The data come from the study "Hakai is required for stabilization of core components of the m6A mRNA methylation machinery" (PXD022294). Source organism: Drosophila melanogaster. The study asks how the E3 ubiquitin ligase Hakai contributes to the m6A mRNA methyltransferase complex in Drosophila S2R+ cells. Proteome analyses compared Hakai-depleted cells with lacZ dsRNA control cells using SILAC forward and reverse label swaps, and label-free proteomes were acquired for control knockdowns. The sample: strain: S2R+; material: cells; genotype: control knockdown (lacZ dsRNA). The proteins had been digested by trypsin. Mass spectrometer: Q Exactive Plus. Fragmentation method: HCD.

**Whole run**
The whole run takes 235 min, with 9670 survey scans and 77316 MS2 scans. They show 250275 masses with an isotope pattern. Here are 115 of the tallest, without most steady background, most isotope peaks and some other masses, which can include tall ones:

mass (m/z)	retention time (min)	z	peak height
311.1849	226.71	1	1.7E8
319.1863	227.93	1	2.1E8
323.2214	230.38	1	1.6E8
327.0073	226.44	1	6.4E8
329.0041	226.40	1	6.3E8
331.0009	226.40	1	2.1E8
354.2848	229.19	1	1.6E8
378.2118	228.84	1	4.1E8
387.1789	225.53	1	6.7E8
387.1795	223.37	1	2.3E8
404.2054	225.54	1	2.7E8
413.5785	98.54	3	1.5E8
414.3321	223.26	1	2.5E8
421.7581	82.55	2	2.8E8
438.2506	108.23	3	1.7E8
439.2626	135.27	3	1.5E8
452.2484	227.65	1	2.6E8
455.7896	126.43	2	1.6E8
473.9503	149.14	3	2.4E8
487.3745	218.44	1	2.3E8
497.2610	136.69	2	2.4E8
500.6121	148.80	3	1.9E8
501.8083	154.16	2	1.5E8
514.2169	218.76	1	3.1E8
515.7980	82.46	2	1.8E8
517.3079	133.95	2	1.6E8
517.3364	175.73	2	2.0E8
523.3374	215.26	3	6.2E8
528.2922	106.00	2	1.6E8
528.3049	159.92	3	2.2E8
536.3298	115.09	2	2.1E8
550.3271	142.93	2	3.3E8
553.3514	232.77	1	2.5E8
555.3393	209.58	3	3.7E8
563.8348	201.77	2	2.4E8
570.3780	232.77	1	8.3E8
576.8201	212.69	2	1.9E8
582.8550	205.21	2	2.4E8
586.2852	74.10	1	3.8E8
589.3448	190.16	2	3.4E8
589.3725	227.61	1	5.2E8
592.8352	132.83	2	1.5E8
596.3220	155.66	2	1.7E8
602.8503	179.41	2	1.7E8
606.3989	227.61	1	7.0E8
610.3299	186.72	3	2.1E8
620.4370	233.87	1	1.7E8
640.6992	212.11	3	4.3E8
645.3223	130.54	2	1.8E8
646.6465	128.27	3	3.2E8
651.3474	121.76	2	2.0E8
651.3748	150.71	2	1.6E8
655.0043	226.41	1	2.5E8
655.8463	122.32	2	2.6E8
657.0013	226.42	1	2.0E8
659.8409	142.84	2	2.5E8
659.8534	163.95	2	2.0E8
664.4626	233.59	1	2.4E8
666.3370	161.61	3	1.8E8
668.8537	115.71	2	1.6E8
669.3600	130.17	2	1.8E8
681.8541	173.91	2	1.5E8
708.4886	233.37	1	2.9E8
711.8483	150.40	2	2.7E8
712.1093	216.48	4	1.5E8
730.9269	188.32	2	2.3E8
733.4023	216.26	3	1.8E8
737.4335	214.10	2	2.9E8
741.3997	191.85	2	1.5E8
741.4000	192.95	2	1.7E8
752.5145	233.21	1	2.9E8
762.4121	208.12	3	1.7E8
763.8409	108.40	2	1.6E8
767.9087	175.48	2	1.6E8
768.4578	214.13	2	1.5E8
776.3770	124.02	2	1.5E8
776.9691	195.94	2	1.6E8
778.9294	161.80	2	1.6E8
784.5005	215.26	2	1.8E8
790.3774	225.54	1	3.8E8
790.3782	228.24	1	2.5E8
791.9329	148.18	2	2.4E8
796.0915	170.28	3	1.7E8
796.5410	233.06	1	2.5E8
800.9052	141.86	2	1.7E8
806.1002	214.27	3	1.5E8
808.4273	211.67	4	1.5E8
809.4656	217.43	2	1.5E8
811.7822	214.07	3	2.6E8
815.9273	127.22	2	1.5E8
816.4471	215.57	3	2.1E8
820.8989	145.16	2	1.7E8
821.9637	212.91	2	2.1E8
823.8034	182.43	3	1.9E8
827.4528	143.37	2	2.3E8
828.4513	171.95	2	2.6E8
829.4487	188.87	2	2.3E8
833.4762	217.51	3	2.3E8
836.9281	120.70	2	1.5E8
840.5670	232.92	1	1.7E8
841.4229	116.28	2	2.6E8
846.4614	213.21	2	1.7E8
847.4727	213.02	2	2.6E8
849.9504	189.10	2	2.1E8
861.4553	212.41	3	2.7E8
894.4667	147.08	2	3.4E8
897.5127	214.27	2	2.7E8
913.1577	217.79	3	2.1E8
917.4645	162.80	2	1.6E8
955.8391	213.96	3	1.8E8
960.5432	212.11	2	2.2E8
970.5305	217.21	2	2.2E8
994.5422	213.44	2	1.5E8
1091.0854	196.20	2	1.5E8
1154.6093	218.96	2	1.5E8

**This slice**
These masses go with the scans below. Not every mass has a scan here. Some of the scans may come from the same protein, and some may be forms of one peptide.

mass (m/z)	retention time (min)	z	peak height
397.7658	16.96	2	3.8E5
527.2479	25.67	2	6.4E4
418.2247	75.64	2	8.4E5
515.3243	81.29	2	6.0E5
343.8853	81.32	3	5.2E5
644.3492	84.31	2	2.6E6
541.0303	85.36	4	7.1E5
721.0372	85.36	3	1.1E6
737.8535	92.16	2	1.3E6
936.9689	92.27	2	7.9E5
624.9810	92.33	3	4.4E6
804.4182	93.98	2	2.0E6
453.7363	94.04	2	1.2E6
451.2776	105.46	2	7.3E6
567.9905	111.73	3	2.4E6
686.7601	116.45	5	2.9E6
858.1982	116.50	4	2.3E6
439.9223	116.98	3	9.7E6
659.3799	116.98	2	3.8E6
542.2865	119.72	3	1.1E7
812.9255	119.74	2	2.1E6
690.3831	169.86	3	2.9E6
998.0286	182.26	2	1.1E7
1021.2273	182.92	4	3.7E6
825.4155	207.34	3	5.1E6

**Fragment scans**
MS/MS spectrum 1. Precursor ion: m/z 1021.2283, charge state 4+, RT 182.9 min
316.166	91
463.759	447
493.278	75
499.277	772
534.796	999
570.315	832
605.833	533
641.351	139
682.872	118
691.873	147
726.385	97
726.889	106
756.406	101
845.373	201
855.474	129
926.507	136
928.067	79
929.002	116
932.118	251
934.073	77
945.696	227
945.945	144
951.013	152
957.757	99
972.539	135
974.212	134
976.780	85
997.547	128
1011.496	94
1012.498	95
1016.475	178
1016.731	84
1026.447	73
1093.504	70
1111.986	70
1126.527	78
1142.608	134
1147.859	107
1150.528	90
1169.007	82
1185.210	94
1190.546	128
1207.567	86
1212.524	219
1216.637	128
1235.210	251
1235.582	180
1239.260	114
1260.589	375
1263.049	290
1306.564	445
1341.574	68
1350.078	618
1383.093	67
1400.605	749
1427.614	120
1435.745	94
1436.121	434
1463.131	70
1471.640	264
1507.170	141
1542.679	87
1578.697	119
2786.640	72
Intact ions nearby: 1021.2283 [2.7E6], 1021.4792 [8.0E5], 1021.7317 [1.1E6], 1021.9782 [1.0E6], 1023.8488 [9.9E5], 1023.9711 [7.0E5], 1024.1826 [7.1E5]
Peptide call: FPAINAAAVAAAAAATSSTSNTASTSKEEGKEDDWQQC(nem)R at M+1 - 85%; else something unlisted - 15%
Fragment assignments: {"1400.605": "y24++", "1350.078": "y23++", "1306.564": "y22++", "1436.121": "y25++", "1263.049": "y21++", "1471.640": "y26++", "1212.524": "y20++", "845.373": "y5+", "1016.475": "precursor-H2O++++", "1507.170": "y27++", "926.507": "b10+", "855.474": "b9+", "997.547": "b11+", "1427.614": "y25-NH3++", "756.406": "b8+", "957.757": "y25+++", "316.166": "b3+", "1542.679": "y28++", "1016.731": "precursor-NH3++++", "1169.007": "y19++", "934.073": "y24+++", "1463.131": "y26-NH3++", "1111.986": "y18++", "1341.574": "y23-NH3++"}

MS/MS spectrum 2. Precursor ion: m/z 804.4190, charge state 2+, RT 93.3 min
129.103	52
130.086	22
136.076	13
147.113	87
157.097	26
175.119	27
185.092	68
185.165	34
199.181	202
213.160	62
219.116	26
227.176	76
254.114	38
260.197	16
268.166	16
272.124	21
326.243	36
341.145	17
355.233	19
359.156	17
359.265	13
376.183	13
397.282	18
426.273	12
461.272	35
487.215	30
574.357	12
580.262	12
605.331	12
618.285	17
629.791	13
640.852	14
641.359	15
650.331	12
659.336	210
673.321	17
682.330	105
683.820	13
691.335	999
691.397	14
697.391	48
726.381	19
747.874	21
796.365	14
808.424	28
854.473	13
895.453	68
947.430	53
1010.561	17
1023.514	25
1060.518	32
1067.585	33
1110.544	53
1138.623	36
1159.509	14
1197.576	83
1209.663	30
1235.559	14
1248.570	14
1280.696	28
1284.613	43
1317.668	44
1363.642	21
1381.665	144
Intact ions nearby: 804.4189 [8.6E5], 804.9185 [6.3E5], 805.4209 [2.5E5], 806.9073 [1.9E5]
Peptide call: IIPSSSQSSM(ox)LSNIK - 99%
Fragment assignments: {"691.335": "y13++", "659.336": "y13-CH4SO++", "199.181": "a2+", "1381.665": "y13+", "682.330": "y13-H2O++", "147.113": "y1+", "1197.576": "y11+", "227.176": "b2+", "895.453": "y8+", "185.092": "int. PS", "1110.544": "y10+", "129.103": "y1-H2O+", "1317.668": "y13-CH4SO+", "1284.613": "y12+", "254.114": "int. PSS-H2O", "461.272": "y4+", "487.215": "int. PSSSQ", "808.424": "y7+", "157.097": "int. PS-CO", "1023.514": "y9+", "130.086": "y1-NH3+", "272.124": "int. PSS", "747.874": "y14++", "1363.642": "y13-H2O+", "359.156": "int. PSSS", "260.197": "y2+", "574.357": "y5+"}

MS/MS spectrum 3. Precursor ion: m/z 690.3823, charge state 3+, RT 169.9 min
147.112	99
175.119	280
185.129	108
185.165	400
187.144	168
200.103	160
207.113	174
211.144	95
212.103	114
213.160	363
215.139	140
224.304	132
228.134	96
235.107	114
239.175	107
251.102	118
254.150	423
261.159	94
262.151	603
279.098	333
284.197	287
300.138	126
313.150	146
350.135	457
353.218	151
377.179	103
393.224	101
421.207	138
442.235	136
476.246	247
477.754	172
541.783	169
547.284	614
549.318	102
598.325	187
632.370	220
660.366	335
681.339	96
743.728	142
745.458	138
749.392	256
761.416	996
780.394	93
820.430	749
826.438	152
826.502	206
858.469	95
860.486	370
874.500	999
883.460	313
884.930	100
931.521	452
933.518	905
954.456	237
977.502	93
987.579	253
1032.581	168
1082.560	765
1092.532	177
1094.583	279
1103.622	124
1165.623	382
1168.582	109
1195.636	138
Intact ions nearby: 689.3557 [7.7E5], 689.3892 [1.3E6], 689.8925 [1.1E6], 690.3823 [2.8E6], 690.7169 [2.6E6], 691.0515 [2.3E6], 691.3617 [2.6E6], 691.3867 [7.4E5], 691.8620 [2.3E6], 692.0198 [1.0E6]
Peptide call: KINVGGDAAGAQILTLAVDSR - 99%
Fragment assignments: {"874.500": "y8+", "761.416": "y7+", "1082.560": "b12+", "547.284": "y5+", "262.151": "y2+", "660.366": "y6+", "883.460": "b10+", "284.197": "int. LAV", "175.119": "y1+", "987.579": "y9+", "476.246": "y4+", "598.325": "b13++", "477.754": "b11++", "541.783": "b12++", "200.103": "int. AAG", "826.438": "b9+", "1195.636": "b13+", "442.235": "b10++", "377.179": "y3+", "549.318": "y10-H2O++"}
Probable co-eluting peptide: YDAVLANLEFAR (2+), giving b2+ 279.098, b3+ 350.135, y3+ 393.224, y6+ 749.392, y7+ 820.430, y8+ 933.518, y9+ 1032.581, y10+ 1103.622

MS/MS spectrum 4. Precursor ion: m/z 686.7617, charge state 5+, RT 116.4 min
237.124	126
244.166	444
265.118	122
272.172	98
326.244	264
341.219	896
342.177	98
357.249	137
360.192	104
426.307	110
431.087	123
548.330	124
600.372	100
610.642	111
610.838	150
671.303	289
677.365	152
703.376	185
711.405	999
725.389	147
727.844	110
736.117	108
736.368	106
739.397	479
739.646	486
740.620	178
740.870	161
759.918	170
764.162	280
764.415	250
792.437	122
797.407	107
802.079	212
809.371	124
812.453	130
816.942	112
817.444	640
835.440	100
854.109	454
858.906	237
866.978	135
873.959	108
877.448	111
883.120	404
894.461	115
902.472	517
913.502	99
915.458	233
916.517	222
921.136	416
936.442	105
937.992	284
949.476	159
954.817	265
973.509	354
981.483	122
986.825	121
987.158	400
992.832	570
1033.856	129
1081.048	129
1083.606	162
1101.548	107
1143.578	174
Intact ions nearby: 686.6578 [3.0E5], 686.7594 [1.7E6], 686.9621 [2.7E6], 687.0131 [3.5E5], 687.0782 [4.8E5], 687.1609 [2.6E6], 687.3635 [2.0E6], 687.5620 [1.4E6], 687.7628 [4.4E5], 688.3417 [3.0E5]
Peptide call: IININTNSGVDKSQAAGNNLNAHGITPDKDLPK - 99%
Fragment assignments: {"341.219": "b3+", "992.832": "y29+++", "902.472": "y17++", "854.109": "y25+++", "244.166": "y2+", "921.136": "y27+++", "883.120": "y26+++", "973.509": "y19++", "937.992": "y18++", "954.817": "y28+++", "703.376": "y13++", "759.918": "y14++", "1083.606": "y10+", "610.838": "y11++", "357.249": "y3+", "812.453": "y7+", "1081.048": "y21++", "816.942": "y15++", "873.959": "y16++", "600.372": "y5+", "913.502": "y8+", "342.177": "int. NIN"}

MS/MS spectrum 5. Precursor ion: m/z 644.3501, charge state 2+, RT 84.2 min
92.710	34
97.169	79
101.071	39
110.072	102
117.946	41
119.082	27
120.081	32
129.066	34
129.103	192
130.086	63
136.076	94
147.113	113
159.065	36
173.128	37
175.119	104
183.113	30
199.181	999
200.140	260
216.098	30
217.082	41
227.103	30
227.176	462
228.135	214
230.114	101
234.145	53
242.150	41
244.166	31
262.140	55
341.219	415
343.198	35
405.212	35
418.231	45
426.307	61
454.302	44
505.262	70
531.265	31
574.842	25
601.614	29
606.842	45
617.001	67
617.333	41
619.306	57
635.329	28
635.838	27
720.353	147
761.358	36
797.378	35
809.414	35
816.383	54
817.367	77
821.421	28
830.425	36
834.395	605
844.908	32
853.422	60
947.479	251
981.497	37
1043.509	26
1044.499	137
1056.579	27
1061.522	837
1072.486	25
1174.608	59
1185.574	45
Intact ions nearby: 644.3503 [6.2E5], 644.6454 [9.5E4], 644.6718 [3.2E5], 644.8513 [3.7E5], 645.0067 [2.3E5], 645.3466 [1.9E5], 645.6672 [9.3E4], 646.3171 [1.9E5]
Peptide call: IININTNSGVDK - 99%
Fragment assignments: {"199.181": "a2+", "1061.522": "y10+", "834.395": "y8+", "227.176": "b2+", "341.219": "b3+", "200.140": "int. IN-CO", "947.479": "y9+", "228.135": "int. IN", "129.103": "y1-H2O+", "720.353": "y7+", "1044.499": "y10-NH3+", "147.113": "y1+", "817.367": "y8-NH3+", "505.262": "y5+", "130.086": "y1-NH3+", "426.307": "a4+", "1174.608": "y11+", "619.306": "y6+", "262.140": "y2+", "816.383": "y8-H2O+", "418.231": "y4+", "454.302": "b4+", "343.198": "y3-H2O+", "531.265": "y10++", "216.098": "int. NT", "635.838": "precursor-NH3++", "1043.509": "y10-H2O+"}

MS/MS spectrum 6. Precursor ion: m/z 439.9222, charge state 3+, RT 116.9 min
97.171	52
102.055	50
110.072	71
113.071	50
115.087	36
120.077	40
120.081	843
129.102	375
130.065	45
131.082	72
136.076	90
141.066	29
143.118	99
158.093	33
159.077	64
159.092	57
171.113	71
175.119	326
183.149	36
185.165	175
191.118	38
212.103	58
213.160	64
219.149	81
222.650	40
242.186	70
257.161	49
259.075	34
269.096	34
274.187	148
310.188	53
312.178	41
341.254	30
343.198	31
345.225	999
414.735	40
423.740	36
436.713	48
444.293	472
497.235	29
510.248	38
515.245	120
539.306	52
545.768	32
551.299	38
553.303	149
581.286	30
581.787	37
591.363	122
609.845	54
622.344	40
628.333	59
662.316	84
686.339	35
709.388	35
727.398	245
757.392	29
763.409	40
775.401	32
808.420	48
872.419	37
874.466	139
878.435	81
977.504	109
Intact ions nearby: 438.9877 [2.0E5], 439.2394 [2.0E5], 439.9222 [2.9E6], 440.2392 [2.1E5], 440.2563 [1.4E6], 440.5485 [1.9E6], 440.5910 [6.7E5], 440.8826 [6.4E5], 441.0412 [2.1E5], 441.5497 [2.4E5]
Peptide call: VLKVDGDFVAVR - 99%
Fragment assignments: {"345.225": "y3+", "120.081": "Imm-F", "444.293": "y4+", "175.119": "y1+", "727.398": "b7+", "185.165": "a2+", "553.303": "y10++", "274.187": "y2+", "874.466": "b8+", "591.363": "y5+", "977.504": "y9+", "143.118": "int. VA-CO", "878.435": "y8+", "171.113": "int. VA", "242.186": "int. LK", "213.160": "b2+", "609.845": "y11++", "257.161": "y2-NH3+", "763.409": "y7+", "222.650": "y4++", "709.388": "b7-H2O+", "158.093": "y1-NH3+", "343.198": "int. KVD", "341.254": "b3+"}

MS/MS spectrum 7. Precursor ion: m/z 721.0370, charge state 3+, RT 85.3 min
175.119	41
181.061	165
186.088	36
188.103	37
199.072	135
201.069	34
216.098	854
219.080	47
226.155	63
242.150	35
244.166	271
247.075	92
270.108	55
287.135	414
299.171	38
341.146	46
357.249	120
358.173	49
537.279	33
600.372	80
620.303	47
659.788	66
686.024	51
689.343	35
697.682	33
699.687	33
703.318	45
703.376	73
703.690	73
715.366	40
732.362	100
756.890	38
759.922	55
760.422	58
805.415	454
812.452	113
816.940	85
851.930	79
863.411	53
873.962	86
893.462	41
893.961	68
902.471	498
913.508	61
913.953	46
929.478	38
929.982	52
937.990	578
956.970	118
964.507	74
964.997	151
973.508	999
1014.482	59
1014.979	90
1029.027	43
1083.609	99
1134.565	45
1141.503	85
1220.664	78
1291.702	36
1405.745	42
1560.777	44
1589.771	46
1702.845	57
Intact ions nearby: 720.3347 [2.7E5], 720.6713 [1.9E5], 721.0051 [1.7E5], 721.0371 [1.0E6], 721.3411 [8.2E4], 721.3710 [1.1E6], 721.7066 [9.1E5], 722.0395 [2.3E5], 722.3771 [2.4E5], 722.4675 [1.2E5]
Compared with scan 4, this peptide measures about 1268.68 Da lighter. The peaks in common include scan 4's y10+, y13++, y14++, y15++, y16++, y17++, y18++ and y19++.
Peptide call: SQAAGNNLNAHGITPDKDLPK - 99%
Fragment assignments: {"973.508": "y19++", "216.098": "b2+", "937.990": "y18++", "902.471": "y17++", "287.135": "b3+", "244.166": "y2+", "964.997": "y19-NH3++", "199.072": "b2-NH3+", "357.249": "y3+", "812.452": "y7+", "1083.609": "y10+", "873.962": "y16++", "816.940": "y15++", "600.372": "y5+", "1220.664": "y11+", "964.507": "y19-H2O++", "703.376": "y13++", "893.961": "y17-NH3++", "226.155": "y2-H2O+", "913.508": "y8+", "760.422": "y14++ isotope", "759.922": "y14++", "270.108": "b3-NH3+", "929.982": "y18-NH3++ isotope", "358.173": "b4+", "341.146": "b4-NH3+", "1029.027": "y20-NH3++", "1405.745": "y13+", "893.462": "y17-H2O++", "715.366": "precursor-NH3+++", "299.171": "int. LNA", "929.478": "y18-NH3++", "188.103": "a2+", "1291.702": "y12+", "186.088": "int. NA"}

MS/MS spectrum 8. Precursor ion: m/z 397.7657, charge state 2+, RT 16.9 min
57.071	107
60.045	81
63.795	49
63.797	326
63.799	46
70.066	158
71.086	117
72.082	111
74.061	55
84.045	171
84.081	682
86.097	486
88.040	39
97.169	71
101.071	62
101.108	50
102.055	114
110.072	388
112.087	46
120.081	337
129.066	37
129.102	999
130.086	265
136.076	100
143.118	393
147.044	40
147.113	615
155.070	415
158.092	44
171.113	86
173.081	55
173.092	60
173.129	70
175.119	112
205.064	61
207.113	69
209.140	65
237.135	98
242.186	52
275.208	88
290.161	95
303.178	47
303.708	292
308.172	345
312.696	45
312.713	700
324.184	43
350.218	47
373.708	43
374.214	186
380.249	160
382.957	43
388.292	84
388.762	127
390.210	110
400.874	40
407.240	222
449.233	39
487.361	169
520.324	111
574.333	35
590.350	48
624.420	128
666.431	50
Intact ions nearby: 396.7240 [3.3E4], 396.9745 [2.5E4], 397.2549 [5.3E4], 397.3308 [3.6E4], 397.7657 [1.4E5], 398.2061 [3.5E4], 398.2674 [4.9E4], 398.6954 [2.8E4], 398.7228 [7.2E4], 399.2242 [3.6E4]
Peptide call: GIHVIKK - 80%; else something unlisted - 20%
Fragment assignments: {"129.102": "y1-H2O+", "312.713": "y5++", "84.081": "Imm-K-NH3", "147.113": "y1+", "86.097": "Imm-L/I", "143.118": "a2+", "110.072": "Imm-H", "308.172": "b3+", "130.086": "y1-NH3+", "407.240": "b4+", "487.361": "y4+", "624.420": "y5+", "388.762": "precursor-H2O++", "72.082": "Imm-V", "520.324": "b5+", "237.135": "int. HV", "290.161": "b3-H2O+", "275.208": "y2+", "171.113": "b2+", "388.292": "y3+", "209.140": "int. HV-CO", "242.186": "int. IK", "101.108": "Imm-K", "350.218": "int. IHV"}

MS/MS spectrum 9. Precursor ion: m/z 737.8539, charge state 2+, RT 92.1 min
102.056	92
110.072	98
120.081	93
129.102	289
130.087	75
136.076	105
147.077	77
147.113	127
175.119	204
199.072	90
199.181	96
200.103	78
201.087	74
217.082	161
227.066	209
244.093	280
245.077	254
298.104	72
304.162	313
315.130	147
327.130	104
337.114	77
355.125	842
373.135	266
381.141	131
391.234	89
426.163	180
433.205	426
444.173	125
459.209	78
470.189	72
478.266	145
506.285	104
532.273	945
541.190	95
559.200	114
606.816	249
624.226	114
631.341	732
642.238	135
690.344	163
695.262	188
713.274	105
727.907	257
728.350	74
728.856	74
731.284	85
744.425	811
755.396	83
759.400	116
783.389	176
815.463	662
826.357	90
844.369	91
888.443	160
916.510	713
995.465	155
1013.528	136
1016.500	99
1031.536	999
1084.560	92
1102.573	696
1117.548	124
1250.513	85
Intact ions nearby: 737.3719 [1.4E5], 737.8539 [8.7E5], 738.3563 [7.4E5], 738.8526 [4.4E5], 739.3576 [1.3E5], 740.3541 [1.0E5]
Peptide call: EDQADTALVVEER - 99%
Fragment assignments: {"1031.536": "y9+", "532.273": "y4+", "355.125": "b3-H2O+", "744.425": "y6+", "631.341": "y5+", "916.510": "y8+", "1102.573": "y10+", "815.463": "y7+", "433.205": "y3+", "304.162": "y2+", "244.093": "int. DQ", "373.135": "b3+", "245.077": "b2+", "606.816": "y11-H2O++", "227.066": "b2-H2O+", "175.119": "y1+", "426.163": "b4-H2O+", "217.082": "a2+", "315.130": "int. DQA", "1013.528": "y9-H2O+", "642.238": "b6-H2O+", "444.173": "b4+", "559.200": "b5+", "713.274": "b7-H2O+", "541.190": "b5-H2O+", "1084.560": "y10-H2O+", "102.056": "a1+", "844.369": "b8+", "826.357": "b8-H2O+", "731.284": "b7+", "200.103": "int. QA", "728.856": "precursor-H2O++"}

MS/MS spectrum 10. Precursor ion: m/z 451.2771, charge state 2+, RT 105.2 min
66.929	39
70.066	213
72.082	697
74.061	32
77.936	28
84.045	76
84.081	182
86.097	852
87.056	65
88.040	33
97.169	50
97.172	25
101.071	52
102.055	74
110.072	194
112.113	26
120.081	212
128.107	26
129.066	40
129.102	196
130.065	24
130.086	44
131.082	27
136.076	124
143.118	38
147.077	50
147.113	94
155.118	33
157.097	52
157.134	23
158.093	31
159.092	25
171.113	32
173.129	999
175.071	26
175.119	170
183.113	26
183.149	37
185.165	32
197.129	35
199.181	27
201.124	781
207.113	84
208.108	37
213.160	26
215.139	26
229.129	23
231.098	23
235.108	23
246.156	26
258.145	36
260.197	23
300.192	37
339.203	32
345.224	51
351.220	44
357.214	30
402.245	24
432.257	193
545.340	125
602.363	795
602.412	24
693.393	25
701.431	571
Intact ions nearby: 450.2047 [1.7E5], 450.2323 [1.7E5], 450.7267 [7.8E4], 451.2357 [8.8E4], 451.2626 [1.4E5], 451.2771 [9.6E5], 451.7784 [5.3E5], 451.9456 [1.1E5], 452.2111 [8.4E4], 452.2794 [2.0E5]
Peptide call: SLVGLSVAR - 99%
Fragment assignments: {"173.129": "a2+", "86.097": "Imm-L/I", "602.363": "y6+", "201.124": "b2+", "72.082": "Imm-V", "701.431": "y7+", "129.102": "int. VG-CO", "432.257": "y4+", "175.119": "y1+", "545.340": "y5+", "157.097": "int. VG", "345.224": "y3+", "351.220": "y7++", "143.118": "int. GL-CO", "300.192": "b3+", "258.145": "int. GLS", "171.113": "int. GL", "185.165": "int. LV-CO", "339.203": "b4-H2O+", "158.093": "y1-NH3+", "357.214": "b4+", "246.156": "y2+", "183.113": "b2-H2O+", "213.160": "int. LV", "229.129": "y2-NH3+"}

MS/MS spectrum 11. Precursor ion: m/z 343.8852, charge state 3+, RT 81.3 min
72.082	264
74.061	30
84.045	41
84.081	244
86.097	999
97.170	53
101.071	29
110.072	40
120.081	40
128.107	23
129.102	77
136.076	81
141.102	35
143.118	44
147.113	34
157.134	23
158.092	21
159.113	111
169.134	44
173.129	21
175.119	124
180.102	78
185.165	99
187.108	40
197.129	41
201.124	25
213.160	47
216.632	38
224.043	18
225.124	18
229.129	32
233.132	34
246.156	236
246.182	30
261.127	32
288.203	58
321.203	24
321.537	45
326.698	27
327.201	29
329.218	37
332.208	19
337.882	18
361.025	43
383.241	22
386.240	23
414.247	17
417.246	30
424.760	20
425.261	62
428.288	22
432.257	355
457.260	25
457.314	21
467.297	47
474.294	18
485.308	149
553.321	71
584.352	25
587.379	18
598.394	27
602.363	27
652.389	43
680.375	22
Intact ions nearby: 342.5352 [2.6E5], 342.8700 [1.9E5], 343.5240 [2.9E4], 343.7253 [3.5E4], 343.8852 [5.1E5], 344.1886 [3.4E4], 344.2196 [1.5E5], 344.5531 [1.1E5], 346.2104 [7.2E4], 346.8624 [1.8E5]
Relative to scan 10, the neutral mass is about 128.09 Da heavier. Recurring here: that scan's y1+, y2+, y4+ and y6+. Moved by the same mass: that scan's b2+ to 329.218 (b3+ here), b3+ to 428.288 (b4+ here), b4+ to 485.308 (b5+ here).
Peptide call: KSLVGLSVAR - 99%
Fragment assignments: {"86.097": "Imm-L/I", "432.257": "y4+", "72.082": "Imm-V", "84.081": "Imm-K-NH3", "246.156": "y2+", "485.308": "b5+", "175.119": "y1+", "159.113": "int. SV-CO", "185.165": "int. LV-CO", "213.160": "int. LV", "467.297": "b5-H2O+", "187.108": "int. SV", "216.632": "y4++", "329.218": "b3+", "229.129": "y2-NH3+", "598.394": "b6+", "602.363": "y6+", "584.352": "y6-H2O+", "201.124": "int. SL", "428.288": "b4+", "173.129": "int. SL-CO", "457.314": "a5+", "158.092": "y1-NH3+", "337.882": "precursor-H2O+++", "414.247": "y4-H2O+"}

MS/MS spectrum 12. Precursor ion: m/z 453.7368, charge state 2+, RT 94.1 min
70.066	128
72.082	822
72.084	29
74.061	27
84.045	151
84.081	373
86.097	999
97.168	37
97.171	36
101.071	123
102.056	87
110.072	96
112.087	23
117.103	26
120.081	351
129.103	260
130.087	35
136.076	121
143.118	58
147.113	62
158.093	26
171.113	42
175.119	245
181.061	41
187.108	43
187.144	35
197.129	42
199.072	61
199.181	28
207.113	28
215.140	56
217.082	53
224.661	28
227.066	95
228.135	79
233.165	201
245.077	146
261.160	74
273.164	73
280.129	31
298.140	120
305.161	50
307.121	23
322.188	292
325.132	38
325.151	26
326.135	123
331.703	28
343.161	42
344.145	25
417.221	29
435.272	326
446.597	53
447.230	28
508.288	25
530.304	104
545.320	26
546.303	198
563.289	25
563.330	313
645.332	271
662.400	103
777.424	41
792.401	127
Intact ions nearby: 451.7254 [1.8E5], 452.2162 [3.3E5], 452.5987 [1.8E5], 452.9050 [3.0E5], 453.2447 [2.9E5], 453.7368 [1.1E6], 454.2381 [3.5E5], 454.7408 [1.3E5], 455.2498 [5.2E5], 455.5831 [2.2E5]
Peptide call: EDVQIFR - 99%
Fragment assignments: {"86.097": "Imm-L/I", "72.082": "Imm-V", "120.081": "Imm-F", "435.272": "y3+", "563.330": "y4+", "322.188": "y2+", "175.119": "y1+", "233.165": "int. IF-CO", "546.303": "y4-NH3+", "84.045": "Imm-E-H2O", "245.077": "b2+", "326.135": "b3-H2O+", "101.071": "Imm-Q", "662.400": "y5+", "227.066": "b2-H2O+", "102.056": "a1+", "228.135": "int. VQ", "261.160": "int. IF", "217.082": "a2+", "305.161": "y2-NH3+", "343.161": "int. DVQ", "777.424": "y6+", "331.703": "y5++", "545.320": "y4-H2O+", "158.093": "y1-NH3+", "344.145": "b3+", "112.087": "Imm-R-NH3"}

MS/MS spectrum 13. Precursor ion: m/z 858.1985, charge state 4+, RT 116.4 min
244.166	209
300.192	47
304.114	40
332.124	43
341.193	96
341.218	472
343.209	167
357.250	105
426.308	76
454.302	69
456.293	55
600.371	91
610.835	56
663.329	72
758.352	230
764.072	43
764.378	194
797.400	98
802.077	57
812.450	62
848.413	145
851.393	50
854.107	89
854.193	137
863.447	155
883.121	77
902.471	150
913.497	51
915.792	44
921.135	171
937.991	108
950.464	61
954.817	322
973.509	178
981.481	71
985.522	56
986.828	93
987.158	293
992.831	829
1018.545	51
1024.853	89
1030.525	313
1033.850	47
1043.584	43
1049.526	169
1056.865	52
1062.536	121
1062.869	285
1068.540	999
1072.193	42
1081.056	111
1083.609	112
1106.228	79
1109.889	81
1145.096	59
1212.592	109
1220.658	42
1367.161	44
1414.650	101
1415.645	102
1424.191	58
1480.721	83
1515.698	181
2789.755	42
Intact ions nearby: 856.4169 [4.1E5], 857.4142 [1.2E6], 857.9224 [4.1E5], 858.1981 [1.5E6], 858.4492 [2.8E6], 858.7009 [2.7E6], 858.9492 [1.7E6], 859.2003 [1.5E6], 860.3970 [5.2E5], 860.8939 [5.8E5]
Same neutral mass as scan 4, in a different charge state and at about the same time. Shared peaks include scan 4's y18++, y19++, y21++, y25+++, y26+++, y27+++, y28+++ and y29+++.
Peptide call: IININTNSGVDKSQAAGNNLNAHGITPDKDLPK - 99%
Fragment assignments: {"1068.540": "y31+++", "992.831": "y29+++", "341.218": "b3+", "954.817": "y28+++", "1030.525": "y30+++", "1062.869": "b31+++", "244.166": "y2+", "973.509": "y19++", "921.135": "y27+++", "902.471": "y17++", "1083.609": "y10+", "1081.056": "y21++", "937.991": "y18++", "357.250": "y3+", "600.371": "y5+", "854.107": "y25+++", "1106.228": "y32+++", "883.121": "y26+++", "426.308": "a4+", "454.302": "b4+", "812.450": "y7+", "1145.096": "y22++", "802.077": "b24+++", "610.835": "y11++", "913.497": "y8+", "1220.658": "y11+"}

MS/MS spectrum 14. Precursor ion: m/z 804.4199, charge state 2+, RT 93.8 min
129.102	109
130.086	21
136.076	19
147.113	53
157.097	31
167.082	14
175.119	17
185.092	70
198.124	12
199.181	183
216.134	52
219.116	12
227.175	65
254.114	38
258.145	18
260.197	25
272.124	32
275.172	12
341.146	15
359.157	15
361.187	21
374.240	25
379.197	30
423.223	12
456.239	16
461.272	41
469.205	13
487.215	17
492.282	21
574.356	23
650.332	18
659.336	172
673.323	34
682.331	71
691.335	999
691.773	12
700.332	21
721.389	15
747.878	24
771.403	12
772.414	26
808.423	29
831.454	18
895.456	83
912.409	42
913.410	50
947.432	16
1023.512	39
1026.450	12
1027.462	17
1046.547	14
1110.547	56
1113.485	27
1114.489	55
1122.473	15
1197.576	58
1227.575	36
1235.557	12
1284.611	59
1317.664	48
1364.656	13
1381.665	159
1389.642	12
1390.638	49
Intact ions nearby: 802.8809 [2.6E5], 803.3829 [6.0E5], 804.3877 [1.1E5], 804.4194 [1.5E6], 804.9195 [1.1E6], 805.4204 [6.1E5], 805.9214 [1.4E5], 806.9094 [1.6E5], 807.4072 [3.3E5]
The same precursor as scan 2 and at about the same time. The peaks in common include that scan's y8+, y9+, y10+, y11+, y12+, y13+, y13++ and y14++.
Peptide call: IIPSSSQSSM(ox)LSNIK - 99%
Fragment assignments: {"691.335": "y13++", "199.181": "a2+", "659.336": "y13-CH4SO++", "1381.665": "y13+", "129.102": "y1-H2O+", "895.456": "y8+", "682.331": "y13-H2O++", "185.092": "int. PS", "227.175": "b2+", "1284.611": "y12+", "1197.576": "y11+", "1110.547": "y10+", "147.113": "y1+", "1317.664": "y13-CH4SO+", "461.272": "y4+", "1023.512": "y9+", "254.114": "int. PSS-H2O", "272.124": "int. PSS", "157.097": "int. PS-CO", "808.423": "y7+", "260.197": "y2+", "374.240": "y3+", "747.878": "y14++", "574.356": "y5+", "130.086": "y1-NH3+", "831.454": "y8-CH4SO+", "487.215": "int. PSSSQ", "721.389": "y6+", "359.157": "int. PSSS", "167.082": "int. PS-H2O", "1046.547": "y10-CH4SO+"}

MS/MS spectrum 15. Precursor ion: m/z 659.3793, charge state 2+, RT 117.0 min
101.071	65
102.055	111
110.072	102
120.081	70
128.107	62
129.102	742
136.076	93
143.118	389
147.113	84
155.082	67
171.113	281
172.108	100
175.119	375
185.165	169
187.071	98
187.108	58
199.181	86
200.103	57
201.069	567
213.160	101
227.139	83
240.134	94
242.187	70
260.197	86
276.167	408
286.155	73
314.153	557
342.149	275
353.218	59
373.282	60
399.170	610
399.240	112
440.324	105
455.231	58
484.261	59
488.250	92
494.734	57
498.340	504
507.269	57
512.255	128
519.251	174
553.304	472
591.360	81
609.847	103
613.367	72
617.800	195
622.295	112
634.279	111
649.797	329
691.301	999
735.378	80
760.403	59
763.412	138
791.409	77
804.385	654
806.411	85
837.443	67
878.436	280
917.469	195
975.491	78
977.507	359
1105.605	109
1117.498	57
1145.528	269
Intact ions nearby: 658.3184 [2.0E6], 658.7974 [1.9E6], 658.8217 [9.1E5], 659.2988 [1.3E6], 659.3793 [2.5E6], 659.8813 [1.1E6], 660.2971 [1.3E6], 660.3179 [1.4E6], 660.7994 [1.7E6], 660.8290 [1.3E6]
Same neutral mass as scan 6, at another charge and at about the same time. Shared peaks include scan 6's b2+, y1+, y5+, y7+, y8+, y9+, y10++ and y11++.
Peptide call: VLKVDGDFVAVR - 99%
Fragment assignments: {"553.304": "y10++", "175.119": "y1+", "977.507": "y9+", "878.436": "y8+", "185.165": "a2+", "763.412": "y7+", "1105.605": "y10+", "440.324": "b4+", "609.847": "y11++", "213.160": "b2+", "591.360": "y5+", "120.081": "Imm-F"}
Probable co-eluting peptide: AVC(nem)LIGDQDTR (2+), giving b2+ 171.113, y2+ 276.167, b3+ 399.170, b4+ 512.255, y4+ 519.251, y5+ 634.279, y6+ 691.301, y7+ 804.385, y8+ 917.469, y9+ 1145.528

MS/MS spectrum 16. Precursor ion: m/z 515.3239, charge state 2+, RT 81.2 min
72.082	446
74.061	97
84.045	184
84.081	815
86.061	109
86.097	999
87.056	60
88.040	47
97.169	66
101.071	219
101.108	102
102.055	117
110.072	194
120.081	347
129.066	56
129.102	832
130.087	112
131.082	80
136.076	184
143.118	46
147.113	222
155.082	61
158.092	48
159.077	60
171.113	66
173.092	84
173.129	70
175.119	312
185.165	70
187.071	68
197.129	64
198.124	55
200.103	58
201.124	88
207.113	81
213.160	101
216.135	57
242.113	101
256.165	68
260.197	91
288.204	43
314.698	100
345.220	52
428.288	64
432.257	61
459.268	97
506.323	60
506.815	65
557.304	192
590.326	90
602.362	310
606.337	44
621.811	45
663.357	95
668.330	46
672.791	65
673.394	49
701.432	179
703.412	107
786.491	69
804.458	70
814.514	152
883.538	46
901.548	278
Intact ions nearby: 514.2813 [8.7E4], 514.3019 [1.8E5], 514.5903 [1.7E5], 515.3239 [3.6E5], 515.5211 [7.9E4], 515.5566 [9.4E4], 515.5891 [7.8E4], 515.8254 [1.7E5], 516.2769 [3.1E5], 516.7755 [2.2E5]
Same neutral mass as scan 11, in a different charge state and at about the same time. Shared peaks include that scan's b4+, y1+, y4+ and y6+.
Peptide call: KSLVGLSVAR - 99%
Fragment assignments: {"86.097": "Imm-L/I", "84.081": "Imm-K-NH3", "72.082": "Imm-V", "175.119": "y1+", "602.362": "y6+", "901.548": "y9+", "701.432": "y7+", "814.514": "y8+", "101.108": "a1+", "506.815": "precursor-NH3++", "428.288": "b4+", "432.257": "y4+", "506.323": "precursor-H2O++", "216.135": "b2+", "198.124": "b2-H2O+", "345.220": "y3+", "158.092": "y1-NH3+", "883.538": "y9-H2O+"}

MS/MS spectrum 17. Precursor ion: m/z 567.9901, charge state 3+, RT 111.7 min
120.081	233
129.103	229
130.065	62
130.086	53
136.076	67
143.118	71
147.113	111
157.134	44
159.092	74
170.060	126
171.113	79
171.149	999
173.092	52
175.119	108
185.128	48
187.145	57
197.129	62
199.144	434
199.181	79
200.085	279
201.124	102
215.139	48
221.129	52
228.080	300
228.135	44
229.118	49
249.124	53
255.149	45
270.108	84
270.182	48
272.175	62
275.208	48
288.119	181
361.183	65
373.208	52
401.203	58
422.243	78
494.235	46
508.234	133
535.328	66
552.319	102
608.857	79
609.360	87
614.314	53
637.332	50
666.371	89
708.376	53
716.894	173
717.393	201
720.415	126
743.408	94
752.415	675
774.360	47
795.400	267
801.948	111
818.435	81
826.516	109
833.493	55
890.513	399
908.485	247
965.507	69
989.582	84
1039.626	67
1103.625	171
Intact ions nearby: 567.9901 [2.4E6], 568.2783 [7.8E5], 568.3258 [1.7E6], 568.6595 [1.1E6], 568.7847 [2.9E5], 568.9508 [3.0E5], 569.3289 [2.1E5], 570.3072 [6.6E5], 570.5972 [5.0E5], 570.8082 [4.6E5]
Peptide call: VVATDINVGAQVIM(ox)KK - 99%
Fragment assignments: {"171.149": "a2+", "752.415": "y14++", "199.144": "b2+", "890.513": "y8+", "129.103": "y1-H2O+", "717.393": "y13++ isotope", "288.119": "int. ATD", "716.894": "y13++", "1103.625": "y10+", "720.415": "y14-CH4SO++", "801.948": "y15++", "147.113": "y1+", "826.516": "y8-CH4SO+", "552.319": "y10++", "201.124": "int. DI-CO", "743.408": "y14-H2O++", "666.371": "y12++", "609.360": "y11++ isotope", "989.582": "y9+", "270.108": "int. ATD-H2O", "608.857": "y11++", "171.113": "int. VA", "422.243": "y3+", "143.118": "int. VA-CO", "1039.626": "y10-CH4SO+", "535.328": "y4+", "401.203": "int. ATDI", "833.493": "y7+", "130.086": "y1-NH3+", "708.376": "y13-NH3++", "173.092": "int. AT", "229.118": "int. DI", "270.182": "b3+", "275.208": "y2+", "228.135": "int. IN"}

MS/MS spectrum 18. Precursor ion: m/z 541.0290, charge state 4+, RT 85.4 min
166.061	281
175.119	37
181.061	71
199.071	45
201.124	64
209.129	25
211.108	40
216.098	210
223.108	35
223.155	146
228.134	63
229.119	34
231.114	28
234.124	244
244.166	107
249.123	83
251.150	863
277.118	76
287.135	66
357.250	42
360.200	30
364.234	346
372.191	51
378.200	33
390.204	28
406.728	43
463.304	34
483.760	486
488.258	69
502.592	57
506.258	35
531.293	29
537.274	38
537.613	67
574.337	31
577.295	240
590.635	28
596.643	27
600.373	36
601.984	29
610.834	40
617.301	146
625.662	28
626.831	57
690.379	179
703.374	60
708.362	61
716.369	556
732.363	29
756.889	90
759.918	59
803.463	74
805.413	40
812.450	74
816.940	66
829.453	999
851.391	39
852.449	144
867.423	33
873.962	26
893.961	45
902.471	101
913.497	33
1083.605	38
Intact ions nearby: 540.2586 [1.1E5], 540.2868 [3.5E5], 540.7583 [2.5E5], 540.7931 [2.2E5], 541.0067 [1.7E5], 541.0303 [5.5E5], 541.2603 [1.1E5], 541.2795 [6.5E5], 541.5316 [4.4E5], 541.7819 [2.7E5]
The same neutral mass as scan 7, in a different charge state and at about the same time. The peaks in common include scan 7's y7+, y8+, y10+, y13++, y14++, y15++, y16++ and y17++.
Peptide call: SQAAGNNLNAHGITPDKDLPK - 99%
Fragment assignments: {"216.098": "b2+", "244.166": "y2+", "902.471": "y17++", "812.450": "y7+", "816.940": "y15++", "287.135": "b3+", "703.374": "y13++", "759.918": "y14++", "893.961": "y17-NH3++", "199.071": "b2-NH3+", "406.728": "y7++", "357.250": "y3+", "610.834": "y11++", "1083.605": "y10+", "600.373": "y5+", "913.497": "y8+", "601.984": "y17+++", "625.662": "y18+++", "873.962": "y16++"}

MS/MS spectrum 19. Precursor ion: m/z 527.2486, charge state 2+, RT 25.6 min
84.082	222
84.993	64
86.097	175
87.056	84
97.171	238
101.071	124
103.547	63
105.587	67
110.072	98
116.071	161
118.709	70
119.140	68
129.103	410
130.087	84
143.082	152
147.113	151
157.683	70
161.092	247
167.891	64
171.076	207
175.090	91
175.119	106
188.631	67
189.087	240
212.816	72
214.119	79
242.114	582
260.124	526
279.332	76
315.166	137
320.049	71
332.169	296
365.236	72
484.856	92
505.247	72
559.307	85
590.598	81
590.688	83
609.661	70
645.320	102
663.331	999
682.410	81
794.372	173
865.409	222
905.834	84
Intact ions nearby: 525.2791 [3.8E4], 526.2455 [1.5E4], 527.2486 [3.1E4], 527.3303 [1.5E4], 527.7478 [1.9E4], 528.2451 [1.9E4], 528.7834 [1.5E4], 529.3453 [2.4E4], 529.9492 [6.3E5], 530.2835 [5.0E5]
Peptide call: STAMPSTGSSK - 90%
Fragment assignments: {"663.331": "y7+", "242.114": "b3-H2O+", "260.124": "b3+", "129.103": "y1-H2O+", "332.169": "y7++", "161.092": "a2+", "189.087": "b2+", "84.082": "Imm-K-NH3", "865.409": "y9+", "171.076": "b2-H2O+", "794.372": "y8+", "147.113": "y1+", "645.320": "y7-H2O+", "130.087": "y1-NH3+"}

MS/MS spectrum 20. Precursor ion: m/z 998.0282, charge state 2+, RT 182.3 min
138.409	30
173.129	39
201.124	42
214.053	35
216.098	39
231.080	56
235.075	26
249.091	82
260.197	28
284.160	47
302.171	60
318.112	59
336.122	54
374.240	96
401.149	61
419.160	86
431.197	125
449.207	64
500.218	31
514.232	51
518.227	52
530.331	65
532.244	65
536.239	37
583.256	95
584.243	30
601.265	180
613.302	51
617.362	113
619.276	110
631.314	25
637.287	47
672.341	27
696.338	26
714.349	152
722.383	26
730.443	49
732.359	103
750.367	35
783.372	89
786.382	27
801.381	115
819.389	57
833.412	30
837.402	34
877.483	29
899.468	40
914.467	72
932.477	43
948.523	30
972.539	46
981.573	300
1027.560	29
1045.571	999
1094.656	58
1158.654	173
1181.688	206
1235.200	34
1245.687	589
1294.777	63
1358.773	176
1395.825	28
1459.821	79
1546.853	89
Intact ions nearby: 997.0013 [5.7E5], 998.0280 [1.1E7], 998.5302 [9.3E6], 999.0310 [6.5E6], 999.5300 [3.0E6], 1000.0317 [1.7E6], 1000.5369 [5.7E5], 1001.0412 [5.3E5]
Peptide call: SITM(ox)STISLPAM(ox)LSGVNLK - 99%
Fragment assignments: {"1045.571": "y10+", "1245.687": "y12+", "981.573": "y10-CH4SO+", "1181.688": "y12-CH4SO+", "1358.773": "y13+", "1158.654": "y11+", "431.197": "b4-H2O+", "617.362": "y6+", "619.276": "b6-H2O+", "732.359": "b7-H2O+", "374.240": "y3+", "1546.853": "y15+", "249.091": "int. TM(ox)", "1459.821": "y14+", "530.331": "y5+", "449.207": "b4+", "1294.777": "y13-CH4SO+", "302.171": "b3+", "318.112": "int. TM(ox)S-H2O", "1094.656": "y11-CH4SO+", "819.389": "b8-H2O+", "231.080": "int. TM(ox)-H2O", "336.122": "int. TM(ox)S", "518.227": "b5-H2O+", "730.443": "y7+", "284.160": "b3-H2O+", "637.287": "b6+", "932.477": "b9-H2O+", "201.124": "b2+", "173.129": "a2+", "536.239": "b5+", "750.367": "b7+", "837.402": "b8+", "948.523": "y9+", "877.483": "y8+", "1027.560": "y10-H2O+", "260.197": "y2+", "1395.825": "y14-CH4SO+", "235.075": "int. M(ox)S"}

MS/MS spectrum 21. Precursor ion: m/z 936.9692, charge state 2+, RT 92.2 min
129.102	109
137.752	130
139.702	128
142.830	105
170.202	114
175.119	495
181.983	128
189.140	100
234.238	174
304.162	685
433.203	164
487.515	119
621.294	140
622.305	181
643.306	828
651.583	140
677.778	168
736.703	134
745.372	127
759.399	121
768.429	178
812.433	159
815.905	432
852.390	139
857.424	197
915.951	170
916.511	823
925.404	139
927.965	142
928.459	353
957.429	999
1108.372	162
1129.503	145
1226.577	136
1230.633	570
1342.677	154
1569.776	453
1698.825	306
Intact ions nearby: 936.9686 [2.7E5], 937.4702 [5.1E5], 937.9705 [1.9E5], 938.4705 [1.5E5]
Against scan 9, this peptide measures about 398.23 Da heavier. Shared peaks include scan 9's y1+, y2+, y3+ and y8+. Shifted by that mass: that scan's b2+ to 643.306 (b5+ here), b5+ to 957.429 (b8+ here), b7+ to 1129.503 (b10+ here).
Peptide call: LEREDQADTALVVEER - 90%
Fragment assignments: {"957.429": "b8+", "643.306": "b5+", "916.511": "y8+", "304.162": "y2+", "1230.633": "y11+", "175.119": "y1+", "1569.776": "b14+", "815.905": "y14++", "928.459": "precursor-NH3++", "1698.825": "b15+", "433.203": "y3+", "1129.503": "b10+", "927.965": "precursor-H2O++"}

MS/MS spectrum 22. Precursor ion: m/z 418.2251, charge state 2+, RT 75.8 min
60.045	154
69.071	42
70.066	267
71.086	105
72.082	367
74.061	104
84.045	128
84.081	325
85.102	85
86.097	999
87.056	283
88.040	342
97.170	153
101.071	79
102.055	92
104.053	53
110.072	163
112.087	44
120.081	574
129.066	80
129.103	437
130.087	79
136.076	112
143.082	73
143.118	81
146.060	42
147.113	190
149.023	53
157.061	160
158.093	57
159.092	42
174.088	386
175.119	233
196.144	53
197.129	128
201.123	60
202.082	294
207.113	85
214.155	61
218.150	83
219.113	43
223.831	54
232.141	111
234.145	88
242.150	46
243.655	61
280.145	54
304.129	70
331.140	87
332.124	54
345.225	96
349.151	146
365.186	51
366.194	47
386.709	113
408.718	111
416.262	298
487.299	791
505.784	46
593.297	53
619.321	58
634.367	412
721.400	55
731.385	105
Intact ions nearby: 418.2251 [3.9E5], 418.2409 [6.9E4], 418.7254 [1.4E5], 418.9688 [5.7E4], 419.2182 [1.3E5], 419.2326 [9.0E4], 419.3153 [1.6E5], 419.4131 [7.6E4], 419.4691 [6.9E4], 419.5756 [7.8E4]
Peptide call: NSFAALGR - 99%
Fragment assignments: {"86.097": "Imm-L/I", "487.299": "y5+", "120.081": "Imm-F", "634.367": "y6+", "174.088": "a2+", "416.262": "y4+", "202.082": "b2+", "87.056": "a1+", "175.119": "y1+", "60.045": "Imm-S", "349.151": "b3+", "232.141": "y2+", "345.225": "y3+", "331.140": "b3-H2O+", "143.082": "int. AA", "158.093": "y1-NH3+", "721.400": "y7+", "332.124": "b3-NH3+", "242.150": "int. ALG", "112.087": "Imm-R-NH3", "219.113": "int. FA"}

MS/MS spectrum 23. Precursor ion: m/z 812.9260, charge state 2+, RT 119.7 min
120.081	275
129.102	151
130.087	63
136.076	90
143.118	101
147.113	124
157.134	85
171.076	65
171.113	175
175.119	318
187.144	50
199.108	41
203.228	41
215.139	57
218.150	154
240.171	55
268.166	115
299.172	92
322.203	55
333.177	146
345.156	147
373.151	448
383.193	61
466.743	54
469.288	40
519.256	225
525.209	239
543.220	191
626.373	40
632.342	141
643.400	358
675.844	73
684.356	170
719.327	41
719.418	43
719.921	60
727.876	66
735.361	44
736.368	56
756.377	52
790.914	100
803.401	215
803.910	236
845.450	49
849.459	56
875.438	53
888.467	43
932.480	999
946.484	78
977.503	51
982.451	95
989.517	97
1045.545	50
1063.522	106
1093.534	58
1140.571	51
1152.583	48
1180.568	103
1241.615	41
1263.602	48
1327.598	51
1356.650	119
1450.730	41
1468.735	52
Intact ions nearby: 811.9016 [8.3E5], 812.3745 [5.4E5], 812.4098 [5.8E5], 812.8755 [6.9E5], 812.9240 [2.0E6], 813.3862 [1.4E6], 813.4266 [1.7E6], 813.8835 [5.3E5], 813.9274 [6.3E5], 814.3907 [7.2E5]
Peptide call: LGSPTYTFDLAQRR - 90%
Fragment assignments: {"643.400": "y5+", "175.119": "y1+", "120.081": "Imm-F", "171.113": "b2+", "684.356": "y11++", "143.118": "a2+", "989.517": "y8-NH3+", "982.451": "b9+", "136.076": "Imm-Y", "675.844": "y11-NH3++", "727.876": "y12++", "756.377": "y13++", "1152.583": "y9-NH3+", "888.467": "y7-NH3+", "1450.730": "b13+", "469.288": "int. LAQR", "626.373": "y5-NH3+"}

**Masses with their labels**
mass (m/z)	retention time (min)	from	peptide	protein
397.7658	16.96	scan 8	GIHVIKK (uncertain)	hyd, if the peptide is right
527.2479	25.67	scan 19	STAMPSTGSSK	hyd
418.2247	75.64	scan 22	NSFAALGR	hyd
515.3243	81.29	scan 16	KSLVGLSVAR	hyd
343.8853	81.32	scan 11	KSLVGLSVAR	hyd
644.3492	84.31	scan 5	IININTNSGVDK	hyd
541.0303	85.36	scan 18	SQAAGNNLNAHGITPDKDLPK	hyd
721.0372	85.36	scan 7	SQAAGNNLNAHGITPDKDLPK	hyd
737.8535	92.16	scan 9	EDQADTALVVEER	hyd
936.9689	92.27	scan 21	LEREDQADTALVVEER	hyd
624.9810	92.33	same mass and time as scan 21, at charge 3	LEREDQADTALVVEER	hyd
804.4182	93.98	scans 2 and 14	IIPSSSQSSM(ox)LSNIK	hyd
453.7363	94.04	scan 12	EDVQIFR	hyd
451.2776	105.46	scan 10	SLVGLSVAR	hyd
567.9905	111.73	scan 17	VVATDINVGAQVIM(ox)KK	hyd
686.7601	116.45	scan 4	IININTNSGVDKSQAAGNNLNAHGITPDKDLPK	hyd
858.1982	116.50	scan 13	IININTNSGVDKSQAAGNNLNAHGITPDKDLPK	hyd
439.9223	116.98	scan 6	VLKVDGDFVAVR	hyd
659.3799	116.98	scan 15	VLKVDGDFVAVR	hyd
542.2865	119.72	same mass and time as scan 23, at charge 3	LGSPTYTFDLAQRR	hyd
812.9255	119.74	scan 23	LGSPTYTFDLAQRR	hyd
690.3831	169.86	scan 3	KINVGGDAAGAQILTLAVDSR	hyd
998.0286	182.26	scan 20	SITM(ox)STISLPAM(ox)LSGVNLK	hyd
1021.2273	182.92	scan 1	FPAINAAAVAAAAAATSSTSNTASTSKEEGKEDDWQQC(nem)R at M+1	hyd
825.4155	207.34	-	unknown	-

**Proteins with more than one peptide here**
- Scans 1, 2, 3, 4, 5, 6, 7, 9, 10, 11, 12, 13, 14, 15, 16, 17, 18, 19, 20, 21, 22 and 23: 17 peptides of E3 ubiquitin-protein ligase hyd (hyd, P51592). These scans cover residues 510-525, 563-606, 686-736, 741-747, 764-784, 877-895, 921-944, 979-988 and 1101-1129 of its 2885 residues. Scan 8 may belong here too.